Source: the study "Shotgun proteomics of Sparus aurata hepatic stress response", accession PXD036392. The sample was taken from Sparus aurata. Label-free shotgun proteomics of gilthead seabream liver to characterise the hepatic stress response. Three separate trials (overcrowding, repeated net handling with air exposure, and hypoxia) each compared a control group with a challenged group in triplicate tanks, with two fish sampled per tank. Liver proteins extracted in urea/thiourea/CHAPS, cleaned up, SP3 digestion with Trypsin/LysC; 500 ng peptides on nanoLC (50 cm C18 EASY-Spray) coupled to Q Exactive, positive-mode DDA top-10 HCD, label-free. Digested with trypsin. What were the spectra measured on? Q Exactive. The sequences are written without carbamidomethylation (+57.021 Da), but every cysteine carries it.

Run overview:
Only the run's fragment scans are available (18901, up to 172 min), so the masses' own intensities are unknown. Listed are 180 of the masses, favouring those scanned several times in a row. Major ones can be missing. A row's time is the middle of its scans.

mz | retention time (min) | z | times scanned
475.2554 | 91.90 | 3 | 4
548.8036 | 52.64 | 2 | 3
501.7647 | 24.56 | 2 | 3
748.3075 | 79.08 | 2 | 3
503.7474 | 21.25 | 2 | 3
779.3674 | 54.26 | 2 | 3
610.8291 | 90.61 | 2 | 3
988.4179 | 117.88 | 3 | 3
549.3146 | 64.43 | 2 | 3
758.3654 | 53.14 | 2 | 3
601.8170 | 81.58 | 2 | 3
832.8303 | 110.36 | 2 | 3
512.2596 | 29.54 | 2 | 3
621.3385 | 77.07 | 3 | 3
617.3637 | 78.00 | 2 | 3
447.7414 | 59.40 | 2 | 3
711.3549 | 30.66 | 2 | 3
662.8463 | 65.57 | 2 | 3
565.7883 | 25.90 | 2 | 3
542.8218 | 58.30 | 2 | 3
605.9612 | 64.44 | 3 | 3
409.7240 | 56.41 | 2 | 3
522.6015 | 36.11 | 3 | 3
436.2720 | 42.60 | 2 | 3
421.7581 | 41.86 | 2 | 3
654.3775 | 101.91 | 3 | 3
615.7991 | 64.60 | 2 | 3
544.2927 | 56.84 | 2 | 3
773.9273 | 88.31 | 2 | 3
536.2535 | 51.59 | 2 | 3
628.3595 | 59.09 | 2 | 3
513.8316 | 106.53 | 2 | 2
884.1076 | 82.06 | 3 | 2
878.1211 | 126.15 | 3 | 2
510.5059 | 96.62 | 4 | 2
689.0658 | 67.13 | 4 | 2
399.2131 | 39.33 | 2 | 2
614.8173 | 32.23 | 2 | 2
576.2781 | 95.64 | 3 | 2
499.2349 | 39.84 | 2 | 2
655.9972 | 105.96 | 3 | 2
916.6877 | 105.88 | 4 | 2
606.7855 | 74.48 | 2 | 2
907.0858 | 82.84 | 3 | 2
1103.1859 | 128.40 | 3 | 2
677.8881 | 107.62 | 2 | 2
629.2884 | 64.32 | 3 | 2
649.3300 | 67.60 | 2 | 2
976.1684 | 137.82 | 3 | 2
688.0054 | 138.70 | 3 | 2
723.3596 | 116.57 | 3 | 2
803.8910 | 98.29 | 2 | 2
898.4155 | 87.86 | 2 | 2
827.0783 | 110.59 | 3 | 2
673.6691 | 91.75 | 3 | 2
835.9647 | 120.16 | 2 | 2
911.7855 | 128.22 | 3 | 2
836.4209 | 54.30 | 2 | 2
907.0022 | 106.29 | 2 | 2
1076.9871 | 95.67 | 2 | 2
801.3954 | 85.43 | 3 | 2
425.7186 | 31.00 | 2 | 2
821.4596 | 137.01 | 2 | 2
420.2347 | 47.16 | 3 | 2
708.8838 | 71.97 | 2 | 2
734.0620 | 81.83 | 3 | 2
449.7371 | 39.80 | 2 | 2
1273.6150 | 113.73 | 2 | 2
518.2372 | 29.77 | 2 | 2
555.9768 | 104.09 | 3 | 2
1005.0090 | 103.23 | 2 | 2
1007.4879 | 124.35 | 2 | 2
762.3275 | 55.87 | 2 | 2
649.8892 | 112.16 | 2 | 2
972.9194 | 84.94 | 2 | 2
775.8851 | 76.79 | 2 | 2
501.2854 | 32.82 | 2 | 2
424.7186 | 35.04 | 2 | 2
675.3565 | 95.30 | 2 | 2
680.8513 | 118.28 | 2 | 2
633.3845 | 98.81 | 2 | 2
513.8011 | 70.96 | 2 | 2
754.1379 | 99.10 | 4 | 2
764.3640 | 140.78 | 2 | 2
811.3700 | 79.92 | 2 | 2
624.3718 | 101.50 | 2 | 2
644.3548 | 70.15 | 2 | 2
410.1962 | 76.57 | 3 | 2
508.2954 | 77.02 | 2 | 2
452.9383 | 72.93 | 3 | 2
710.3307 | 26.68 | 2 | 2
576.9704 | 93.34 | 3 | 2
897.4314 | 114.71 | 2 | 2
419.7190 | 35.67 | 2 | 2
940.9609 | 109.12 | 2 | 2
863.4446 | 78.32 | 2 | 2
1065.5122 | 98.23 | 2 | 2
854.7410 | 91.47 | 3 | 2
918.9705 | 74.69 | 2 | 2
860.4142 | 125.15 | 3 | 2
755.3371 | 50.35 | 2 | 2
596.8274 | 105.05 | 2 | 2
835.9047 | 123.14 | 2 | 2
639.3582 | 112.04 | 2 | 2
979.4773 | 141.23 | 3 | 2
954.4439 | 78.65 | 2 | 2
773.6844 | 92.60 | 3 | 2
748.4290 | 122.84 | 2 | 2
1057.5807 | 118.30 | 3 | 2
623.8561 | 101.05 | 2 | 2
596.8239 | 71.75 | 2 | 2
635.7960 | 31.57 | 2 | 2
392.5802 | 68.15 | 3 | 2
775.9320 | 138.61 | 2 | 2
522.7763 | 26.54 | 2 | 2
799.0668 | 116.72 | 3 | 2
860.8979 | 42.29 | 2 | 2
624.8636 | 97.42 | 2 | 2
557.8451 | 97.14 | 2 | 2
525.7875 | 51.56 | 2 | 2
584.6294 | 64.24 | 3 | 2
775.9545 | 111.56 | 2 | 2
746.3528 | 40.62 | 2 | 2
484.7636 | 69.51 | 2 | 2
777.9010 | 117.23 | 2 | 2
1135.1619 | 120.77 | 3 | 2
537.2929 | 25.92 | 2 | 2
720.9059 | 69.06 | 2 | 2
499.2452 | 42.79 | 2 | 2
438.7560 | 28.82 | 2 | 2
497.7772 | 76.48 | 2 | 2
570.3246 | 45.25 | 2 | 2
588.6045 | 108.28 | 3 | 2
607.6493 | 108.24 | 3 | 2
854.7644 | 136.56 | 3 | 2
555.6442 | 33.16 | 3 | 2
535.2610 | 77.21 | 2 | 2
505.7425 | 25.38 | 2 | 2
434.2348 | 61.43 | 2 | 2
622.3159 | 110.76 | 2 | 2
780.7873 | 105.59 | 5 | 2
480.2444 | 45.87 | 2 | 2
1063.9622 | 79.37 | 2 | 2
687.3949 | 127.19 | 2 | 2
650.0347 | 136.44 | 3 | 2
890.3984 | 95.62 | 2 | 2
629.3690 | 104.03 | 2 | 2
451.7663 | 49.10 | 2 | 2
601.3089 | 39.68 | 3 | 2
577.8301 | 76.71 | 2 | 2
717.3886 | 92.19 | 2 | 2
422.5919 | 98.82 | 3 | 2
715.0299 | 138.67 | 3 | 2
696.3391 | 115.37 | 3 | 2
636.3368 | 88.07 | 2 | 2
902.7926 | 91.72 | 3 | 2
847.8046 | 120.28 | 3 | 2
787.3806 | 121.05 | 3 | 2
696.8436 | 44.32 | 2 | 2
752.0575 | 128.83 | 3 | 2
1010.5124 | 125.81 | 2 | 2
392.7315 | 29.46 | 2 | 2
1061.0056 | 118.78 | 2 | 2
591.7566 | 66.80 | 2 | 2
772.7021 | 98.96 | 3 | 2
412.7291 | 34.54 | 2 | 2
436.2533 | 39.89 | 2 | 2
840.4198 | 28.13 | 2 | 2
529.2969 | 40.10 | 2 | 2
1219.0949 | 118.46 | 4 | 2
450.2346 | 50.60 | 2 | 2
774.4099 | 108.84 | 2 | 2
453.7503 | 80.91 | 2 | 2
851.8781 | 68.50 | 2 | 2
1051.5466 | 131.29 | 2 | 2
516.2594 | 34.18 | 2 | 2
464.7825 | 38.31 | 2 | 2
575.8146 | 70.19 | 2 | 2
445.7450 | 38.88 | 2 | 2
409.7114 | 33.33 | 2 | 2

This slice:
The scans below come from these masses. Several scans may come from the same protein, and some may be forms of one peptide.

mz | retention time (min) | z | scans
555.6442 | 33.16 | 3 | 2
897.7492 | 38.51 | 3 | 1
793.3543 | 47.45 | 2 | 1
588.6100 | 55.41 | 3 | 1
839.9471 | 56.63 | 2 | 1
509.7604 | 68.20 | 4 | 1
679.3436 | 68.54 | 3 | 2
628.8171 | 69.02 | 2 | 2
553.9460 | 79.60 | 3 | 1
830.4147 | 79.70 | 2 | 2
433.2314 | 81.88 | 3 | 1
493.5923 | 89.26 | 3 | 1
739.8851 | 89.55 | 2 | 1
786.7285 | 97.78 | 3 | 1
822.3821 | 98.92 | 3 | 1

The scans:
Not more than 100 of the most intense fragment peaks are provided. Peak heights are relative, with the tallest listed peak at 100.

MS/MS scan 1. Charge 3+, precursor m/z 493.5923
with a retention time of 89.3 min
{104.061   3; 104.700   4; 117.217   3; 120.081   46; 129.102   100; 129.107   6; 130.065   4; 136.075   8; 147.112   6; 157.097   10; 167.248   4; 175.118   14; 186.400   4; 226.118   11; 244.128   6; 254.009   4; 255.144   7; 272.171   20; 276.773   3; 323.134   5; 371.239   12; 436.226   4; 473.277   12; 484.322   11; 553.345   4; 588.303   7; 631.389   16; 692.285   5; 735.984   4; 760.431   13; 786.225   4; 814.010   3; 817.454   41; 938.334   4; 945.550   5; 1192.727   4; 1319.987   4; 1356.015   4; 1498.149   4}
Peak assignments:
175.12 → y_1 +R
272.17 → y_2 +P
371.24 → y_3 +V
484.32 → y_4 +I
631.39 → y_5 +F
760.43 → y_6 +E
817.45 → y_7 +G
945.55 → y_8 +K
473.28 → y_8++
588.30 → y_10++ +DD
157.10 → b_2 +GV
255.14 → y_2-NH3
129.10 → a_2
244.13 → int. DK
120.08 → Imm-F
What it could be: {"GVFDDKGEFIVPR": "very strong, 99%"}
Source protein: Phytanoyl-CoA dioxygenase domain-containing protein 1 (PHYHD1, A0A671W6S3)

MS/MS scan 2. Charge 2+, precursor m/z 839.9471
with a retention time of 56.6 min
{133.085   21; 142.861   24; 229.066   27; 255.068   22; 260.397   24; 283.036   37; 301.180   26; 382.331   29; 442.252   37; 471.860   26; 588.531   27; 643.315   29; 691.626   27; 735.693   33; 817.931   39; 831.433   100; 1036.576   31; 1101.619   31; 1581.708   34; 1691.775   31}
Peak assignments:
1036.58 → y_10
643.32 → b_6
831.43 → precursor-NH3++
What it could be: {"RANATEYGLASGVITR": "weak, 60%"}
Source protein: Aldehyde dehydrogenase 1 family member L1 (ALDH1L1, A0A671UEE5), if the peptide is right

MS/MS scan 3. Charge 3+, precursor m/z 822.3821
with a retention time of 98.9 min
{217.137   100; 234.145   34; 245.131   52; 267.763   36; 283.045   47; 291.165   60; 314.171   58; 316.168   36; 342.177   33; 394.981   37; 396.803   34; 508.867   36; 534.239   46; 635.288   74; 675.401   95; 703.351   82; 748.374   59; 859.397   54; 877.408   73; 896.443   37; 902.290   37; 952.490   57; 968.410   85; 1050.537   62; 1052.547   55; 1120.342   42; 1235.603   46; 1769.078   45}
Peak assignments:
534.24 → y_4
635.29 → y_5 +T
748.37 → y_6 +L
877.41 → y_7 +E
1235.60 → y_11
245.13 → b_2 +MI
316.17 → b_3 +A
859.40 → y_7-H2O
217.14 → a_2
342.18 → int. AAAQ
What it could be: {"MIAAAQYYSSGSSTAVELTEEEK": "strong, 90%"}
Source protein: Aldehyde dehydrogenase 1 family member L1 (ALDH1L1, A0A671UEE5)

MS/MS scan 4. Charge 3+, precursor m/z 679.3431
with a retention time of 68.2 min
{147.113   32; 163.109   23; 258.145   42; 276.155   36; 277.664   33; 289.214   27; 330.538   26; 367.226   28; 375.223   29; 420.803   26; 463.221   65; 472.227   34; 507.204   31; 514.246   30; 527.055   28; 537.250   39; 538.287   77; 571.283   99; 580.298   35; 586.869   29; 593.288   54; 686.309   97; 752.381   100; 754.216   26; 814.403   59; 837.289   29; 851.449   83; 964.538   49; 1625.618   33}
Peak assignments:
147.11 → y_1 +K
276.16 → y_2 +E
375.22 → y_3 +V
538.29 → y_4 +Y
752.38 → y_6 +VD
851.45 → y_7 +V
964.54 → y_8 +L
571.28 → b_5
686.31 → b_6 +D
814.40 → b_7 +K
472.23 → b_8++ +E
593.29 → b_10++ +EL
258.15 → y_2-H2O
463.22 → b_8-H2O++
507.20 → int. DYVE
What it could be: {"LRGEDDKEELVVDYVEK": "very strong, 99%"}
Source protein: Aldehyde dehydrogenase 1 family member L1 (ALDH1L1, A0A671UEE5)

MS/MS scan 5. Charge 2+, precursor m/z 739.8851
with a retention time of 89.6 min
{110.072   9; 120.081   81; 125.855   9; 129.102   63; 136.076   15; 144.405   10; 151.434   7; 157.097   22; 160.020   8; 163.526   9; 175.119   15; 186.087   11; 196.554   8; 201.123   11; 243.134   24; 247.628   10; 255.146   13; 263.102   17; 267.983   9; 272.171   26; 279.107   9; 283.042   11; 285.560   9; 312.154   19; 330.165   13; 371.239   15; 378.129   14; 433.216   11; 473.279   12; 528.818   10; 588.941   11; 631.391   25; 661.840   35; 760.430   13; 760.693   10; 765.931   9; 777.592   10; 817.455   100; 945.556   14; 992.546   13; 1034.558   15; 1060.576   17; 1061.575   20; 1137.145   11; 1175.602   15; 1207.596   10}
The same neutral mass as scan 1, at another charge and at about the same time. Recurring here: scan 1's y_1, y_2, y_3, y_5, y_6, y_7, y_8 and y_8++.
Peak assignments:
175.12 → y_1 +R
272.17 → y_2 +P
371.24 → y_3 +V
631.39 → y_5 +FI
760.43 → y_6 +E
817.46 → y_7 +G
945.56 → y_8 +K
473.28 → y_8++
1060.58 → y_9 +D
1175.60 → y_10 +D
661.84 → y_11++ +F
157.10 → b_2 +GV
1207.60 → b_11
255.15 → y_2-NH3
129.10 → a_2
263.10 → int. FD
378.13 → int. FDD
120.08 → Imm-F
1061.58 → y_9 isotope
What it could be: {"GVFDDKGEFIVPR": "very strong, 99%"}
Source protein: Phytanoyl-CoA dioxygenase domain-containing protein 1 (PHYHD1, A0A671W6S3)

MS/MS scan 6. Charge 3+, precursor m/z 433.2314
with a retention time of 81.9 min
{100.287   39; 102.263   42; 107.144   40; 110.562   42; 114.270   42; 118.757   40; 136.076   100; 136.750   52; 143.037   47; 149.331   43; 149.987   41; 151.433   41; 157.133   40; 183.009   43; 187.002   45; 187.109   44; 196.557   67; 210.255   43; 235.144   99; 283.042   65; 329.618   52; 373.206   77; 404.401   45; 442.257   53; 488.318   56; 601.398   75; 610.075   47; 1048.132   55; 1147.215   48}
Peak assignments:
373.21 → y_3 +PEK
187.11 → y_3++
What it could be: {"AHLFDVELPEK": "weak, 60%"}
Source protein: Deaminated glutathione amidase (NIT1, A0A671VH45), if the peptide is right

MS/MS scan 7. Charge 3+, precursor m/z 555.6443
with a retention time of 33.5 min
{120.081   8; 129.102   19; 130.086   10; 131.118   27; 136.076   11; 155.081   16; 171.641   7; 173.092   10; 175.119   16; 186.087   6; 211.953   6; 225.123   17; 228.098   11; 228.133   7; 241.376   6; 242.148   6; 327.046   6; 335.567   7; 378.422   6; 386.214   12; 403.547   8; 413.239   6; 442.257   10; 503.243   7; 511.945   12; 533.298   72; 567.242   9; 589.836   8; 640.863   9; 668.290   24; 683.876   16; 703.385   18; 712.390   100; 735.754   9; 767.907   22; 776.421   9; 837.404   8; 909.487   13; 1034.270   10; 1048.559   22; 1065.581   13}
Peak assignments:
175.12 → y_1 +R
386.21 → y_3 +PN
1065.58 → y_9
533.30 → y_9++
589.84 → y_10++ +I
683.88 → y_12++ +ST
712.39 → y_13++ +G
776.42 → y_14++ +Q
242.15 → b_2 +IQ
1048.56 → y_9-NH3
703.39 → y_13-H2O++
767.91 → y_14-NH3++
225.12 → b_2-NH3
186.09 → int. QG
228.13 → int. IN
What it could be: {"IQGSTIPINQARPNR": "very strong, 99%"}
Source protein: Aldehyde dehydrogenase 1 family member L1 (ALDH1L1, A0A671UEE5)

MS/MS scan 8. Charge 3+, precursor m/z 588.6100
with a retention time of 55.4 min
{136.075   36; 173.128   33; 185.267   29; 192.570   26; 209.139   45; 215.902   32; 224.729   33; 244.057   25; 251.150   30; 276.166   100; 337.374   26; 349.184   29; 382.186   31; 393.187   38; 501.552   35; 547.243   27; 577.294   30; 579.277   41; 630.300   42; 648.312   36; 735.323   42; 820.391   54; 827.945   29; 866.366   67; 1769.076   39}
Peak assignments:
276.17 → y_2 +TR
735.32 → y_6
866.37 → y_7 +M
648.31 → b_5
393.19 → b_6++ +H
382.19 → b_3-H2O
630.30 → b_5-H2O
209.14 → a_2
251.15 → int. HI
136.08 → Imm-Y
What it could be: {"HVYTFHIMESQDTR": "strong, 90%"}
Source protein: Phytanoyl-CoA dioxygenase domain-containing protein 1 (PHYHD1, A0A671W6S3)

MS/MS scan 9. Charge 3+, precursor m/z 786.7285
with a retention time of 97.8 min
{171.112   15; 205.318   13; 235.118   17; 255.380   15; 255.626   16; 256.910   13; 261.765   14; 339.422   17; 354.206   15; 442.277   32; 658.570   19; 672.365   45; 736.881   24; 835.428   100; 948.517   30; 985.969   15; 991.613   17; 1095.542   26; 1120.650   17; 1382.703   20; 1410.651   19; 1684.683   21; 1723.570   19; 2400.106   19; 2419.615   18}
Peak assignments:
442.28 → y_4
672.37 → y_6 +TE
835.43 → y_7 +Y
948.52 → y_8 +L
1382.70 → y_12
171.11 → b_2 +GI
1410.65 → b_14
235.12 → int. PH
What it could be: {"GIGGEVTPHQDATFLYTEPLGR": "strong, 90%"}
Source protein: Phytanoyl-CoA dioxygenase domain-containing protein 1 (PHYHD1, A0A671W6S3)

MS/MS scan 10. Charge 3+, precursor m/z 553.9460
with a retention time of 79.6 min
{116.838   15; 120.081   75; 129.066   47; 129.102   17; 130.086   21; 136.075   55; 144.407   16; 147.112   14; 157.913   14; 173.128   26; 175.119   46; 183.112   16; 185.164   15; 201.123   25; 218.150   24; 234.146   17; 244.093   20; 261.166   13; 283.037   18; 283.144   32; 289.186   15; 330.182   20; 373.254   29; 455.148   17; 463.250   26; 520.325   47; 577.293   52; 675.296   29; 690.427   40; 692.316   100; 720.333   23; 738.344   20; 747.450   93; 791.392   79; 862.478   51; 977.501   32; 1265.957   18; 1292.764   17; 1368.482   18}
Peak assignments:
147.11 → y_1 +K
218.15 → y_2 +A
289.19 → y_3 +A
463.25 → y_5 +SS
577.29 → y_6 +N
692.32 → y_7 +D
791.39 → y_8 +V
201.12 → b_2 +VT
129.10 → y_1-H2O
130.09 → y_1-NH3
675.30 → y_7-NH3
183.11 → b_2-H2O
330.18 → b_3-H2O
738.34 → b_7-H2O
173.13 → a_2
120.08 → Imm-F
136.08 → Imm-Y
What it could be: {"VTFYGSTLVDNSSAAK": "very strong, 99%"}
Source protein: Aldehyde dehydrogenase 1 family member L1 (ALDH1L1, A0A671UEE5)

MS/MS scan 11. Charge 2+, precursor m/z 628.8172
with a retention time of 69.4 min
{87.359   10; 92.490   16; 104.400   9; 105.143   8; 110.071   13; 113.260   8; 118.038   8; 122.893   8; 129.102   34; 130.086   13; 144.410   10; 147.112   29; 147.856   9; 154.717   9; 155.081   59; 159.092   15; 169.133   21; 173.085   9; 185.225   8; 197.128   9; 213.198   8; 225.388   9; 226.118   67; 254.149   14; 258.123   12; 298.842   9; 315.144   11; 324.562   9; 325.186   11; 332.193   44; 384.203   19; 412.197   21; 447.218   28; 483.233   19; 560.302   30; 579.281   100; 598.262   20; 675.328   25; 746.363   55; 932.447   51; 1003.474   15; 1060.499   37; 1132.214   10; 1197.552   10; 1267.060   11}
Peak assignments:
147.11 → y_1 +K
332.19 → y_3 +GQ
447.22 → y_4 +D
560.30 → y_5 +I
675.33 → y_6 +D
746.36 → y_7 +A
932.45 → y_8 +W
1003.47 → y_9 +A
1060.50 → y_10 +G
579.28 → y_11++ +P
197.13 → b_2 +VP
254.15 → b_3 +G
325.19 → b_4 +A
129.10 → y_1-H2O
130.09 → y_1-NH3
169.13 → a_2
155.08 → int. PG
226.12 → int. PGA
258.12 → int. AW
315.14 → int. GAW
412.20 → int. PGAW
483.23 → int. PGAWA
598.26 → int. PGAWAD
159.09 → Imm-W
What it could be: {"VPGAWADIDGQK": "very strong, 99%"}
Source protein: Aldehyde dehydrogenase 1 family member L1 (ALDH1L1, A0A671UEE5)

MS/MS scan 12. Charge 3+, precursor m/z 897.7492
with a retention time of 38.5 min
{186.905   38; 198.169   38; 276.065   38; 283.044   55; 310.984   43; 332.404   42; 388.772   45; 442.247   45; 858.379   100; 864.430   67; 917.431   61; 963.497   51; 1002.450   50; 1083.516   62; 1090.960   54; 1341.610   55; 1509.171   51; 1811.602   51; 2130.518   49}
Peak assignments:
864.43 → y_8
963.50 → y_9 +V
917.43 → y_16++
858.38 → b_8
1083.52 → b_10 +PK
1341.61 → b_12 +EE
What it could be: {"KAEAEAEEPKEEEEEVAVTESTEK": "weak, 60%"}
Source protein: Nucleolar protein 58 (NOP58, A0A671Z2K8), if the peptide is right

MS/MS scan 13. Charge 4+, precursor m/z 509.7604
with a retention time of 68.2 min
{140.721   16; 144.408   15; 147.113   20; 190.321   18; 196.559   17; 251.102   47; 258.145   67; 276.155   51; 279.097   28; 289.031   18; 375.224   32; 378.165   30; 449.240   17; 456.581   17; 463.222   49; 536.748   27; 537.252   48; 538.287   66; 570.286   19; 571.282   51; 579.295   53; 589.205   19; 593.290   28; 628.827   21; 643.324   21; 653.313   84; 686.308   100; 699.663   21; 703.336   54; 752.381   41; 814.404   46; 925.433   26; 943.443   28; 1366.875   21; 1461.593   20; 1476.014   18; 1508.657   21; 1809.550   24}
The same neutral mass as scan 4, in a different charge state and at about the same time. The peaks in common include that scan's b_6, b_7, b_10++, y_1, y_2, y_3, y_4 and y_6.
Peak assignments:
147.11 → y_1 +K
276.16 → y_2 +E
375.22 → y_3 +V
538.29 → y_4 +Y
653.31 → y_5 +D
752.38 → y_6 +V
571.28 → b_5
686.31 → b_6 +D
814.40 → b_7 +K
943.44 → b_8 +E
536.75 → b_9++ +E
593.29 → b_10++ +L
258.15 → y_2-H2O
925.43 → b_8-H2O
463.22 → b_8-H2O++
251.10 → int. DY-CO
279.10 → int. DY
378.17 → int. VDY
What it could be: {"LRGEDDKEELVVDYVEK": "very strong, 99%"}
Source protein: Aldehyde dehydrogenase 1 family member L1 (ALDH1L1, A0A671UEE5)

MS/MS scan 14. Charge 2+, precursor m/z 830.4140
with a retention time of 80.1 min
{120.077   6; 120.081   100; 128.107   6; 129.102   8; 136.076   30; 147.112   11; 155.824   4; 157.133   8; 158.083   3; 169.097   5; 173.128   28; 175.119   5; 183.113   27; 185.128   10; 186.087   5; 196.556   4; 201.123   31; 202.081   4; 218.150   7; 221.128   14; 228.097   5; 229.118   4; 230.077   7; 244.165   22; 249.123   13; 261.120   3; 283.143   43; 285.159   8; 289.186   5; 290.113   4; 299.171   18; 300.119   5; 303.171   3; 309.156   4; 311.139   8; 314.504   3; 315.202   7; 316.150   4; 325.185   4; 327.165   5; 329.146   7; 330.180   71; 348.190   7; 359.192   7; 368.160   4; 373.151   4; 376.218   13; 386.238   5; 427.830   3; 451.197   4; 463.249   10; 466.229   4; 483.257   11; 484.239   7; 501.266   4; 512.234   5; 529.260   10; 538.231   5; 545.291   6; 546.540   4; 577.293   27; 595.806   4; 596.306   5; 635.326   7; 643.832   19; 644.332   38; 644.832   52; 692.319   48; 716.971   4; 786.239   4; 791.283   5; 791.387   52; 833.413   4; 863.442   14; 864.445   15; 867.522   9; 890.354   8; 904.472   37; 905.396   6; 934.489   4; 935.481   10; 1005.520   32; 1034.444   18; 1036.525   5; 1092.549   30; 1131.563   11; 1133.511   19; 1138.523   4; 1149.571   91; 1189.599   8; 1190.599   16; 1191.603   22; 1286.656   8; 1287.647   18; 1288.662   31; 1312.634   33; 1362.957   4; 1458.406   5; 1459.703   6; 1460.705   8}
The same neutral mass as scan 10, in a different charge state and at about the same time. Shared peaks include that scan's b_2, y_1, y_2, y_3, y_5, y_6, y_7 and y_8.
Peak assignments:
147.11 → y_1 +K
218.15 → y_2 +A
289.19 → y_3 +A
376.22 → y_4 +S
463.25 → y_5 +S
577.29 → y_6 +N
692.32 → y_7 +D
791.39 → y_8 +V
904.47 → y_9 +L
1005.52 → y_10 +T
1092.55 → y_11 +S
1149.57 → y_12 +G
1312.63 → y_13 +Y
1459.70 → y_14 +F
201.12 → b_2 +VT
348.19 → b_3 +F
129.10 → y_1-H2O
359.19 → y_4-NH3
1131.56 → y_12-H2O
183.11 → b_2-H2O
330.18 → b_3-H2O
173.13 → a_2
202.08 → int. NS
221.13 → int. TF-CO
230.08 → int. DN
249.12 → int. TF
283.14 → int. FY-CO
311.14 → int. FY
329.15 → int. VDN
368.16 → int. FYG
120.08 → Imm-F
136.08 → Imm-Y
1460.71 → y_14 isotope
What it could be: {"VTFYGSTLVDNSSAAK": "very strong, 99%"}
Source protein: Aldehyde dehydrogenase 1 family member L1 (ALDH1L1, A0A671UEE5)
Looks chimeric with: SLDNVVEDNMSVDPK/2 at m/z 831.39, with y_2 244.17, b_3 316.15, b_5 529.26, y_5 545.29, y_8 905.40, y_9 1034.44, y_10 1133.51

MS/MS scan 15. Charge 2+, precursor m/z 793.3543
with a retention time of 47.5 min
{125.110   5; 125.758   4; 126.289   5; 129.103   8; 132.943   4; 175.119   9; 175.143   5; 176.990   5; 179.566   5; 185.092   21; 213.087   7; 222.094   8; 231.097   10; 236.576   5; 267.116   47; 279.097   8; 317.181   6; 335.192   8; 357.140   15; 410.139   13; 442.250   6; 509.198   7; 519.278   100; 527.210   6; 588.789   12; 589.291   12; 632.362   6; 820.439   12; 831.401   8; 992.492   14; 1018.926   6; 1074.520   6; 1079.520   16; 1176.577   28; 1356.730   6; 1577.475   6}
Peak assignments:
335.19 → y_3 +TSK
519.28 → y_5 +PS
632.36 → y_6 +I
820.44 → y_8 +ST
992.49 → y_10 +GD
1079.52 → y_11 +S
1176.58 → y_12 +P
588.79 → y_12++
410.14 → b_3 +MYD
129.10 → y_1-H2O
317.18 → y_3-H2O
267.12 → a_2
185.09 → int. PS
213.09 → int. DP
279.10 → int. YD
357.14 → int. DPSG
589.29 → y_12++ isotope
What it could be: {"MYDPSGDSTIPSTSK": "very strong, 99%"}
Source protein: Nucleolar protein 58 (NOP58, A0A671Z2K8)

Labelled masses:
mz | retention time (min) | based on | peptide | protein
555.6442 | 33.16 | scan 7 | IQGSTIPINQARPNR | ALDH1L1
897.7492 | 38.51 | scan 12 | KAEAEAEEPKEEEEEVAVTESTEK (uncertain) | NOP58, if the peptide is right
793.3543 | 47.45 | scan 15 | MYDPSGDSTIPSTSK | NOP58
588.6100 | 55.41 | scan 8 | HVYTFHIMESQDTR | PHYHD1
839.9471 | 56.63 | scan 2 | RANATEYGLASGVITR (uncertain) | ALDH1L1, if the peptide is right
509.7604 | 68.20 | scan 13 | LRGEDDKEELVVDYVEK | ALDH1L1
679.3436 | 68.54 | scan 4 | LRGEDDKEELVVDYVEK | ALDH1L1
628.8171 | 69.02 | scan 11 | VPGAWADIDGQK | ALDH1L1
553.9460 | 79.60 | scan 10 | VTFYGSTLVDNSSAAK | ALDH1L1
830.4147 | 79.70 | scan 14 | VTFYGSTLVDNSSAAK | ALDH1L1
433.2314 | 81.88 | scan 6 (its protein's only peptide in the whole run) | AHLFDVELPEK (uncertain) | NIT1, if the peptide is right (rests on one peptide)
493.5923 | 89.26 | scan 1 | GVFDDKGEFIVPR | PHYHD1
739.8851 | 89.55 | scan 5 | GVFDDKGEFIVPR | PHYHD1
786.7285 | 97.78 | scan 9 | GIGGEVTPHQDATFLYTEPLGR | PHYHD1
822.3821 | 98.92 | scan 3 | MIAAAQYYSSGSSTAVELTEEEK | ALDH1L1

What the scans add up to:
- Scans 1, 5, 8 and 9: 3 peptides of Phytanoyl-CoA dioxygenase domain-containing protein 1 (PHYHD1, A0A671W6S3). These scans cover residues 98-110, 162-183 and 268-281 of its 302 residues.
- Scans 3, 4, 7, 10, 11, 13 and 14: 5 peptides of Aldehyde dehydrogenase 1 family member L1 (ALDH1L1, A0A671UEE5). These scans cover residues 250-277, 319-341, 443-459 and 588-602 of its 950 residues. Scan 2 may belong here too.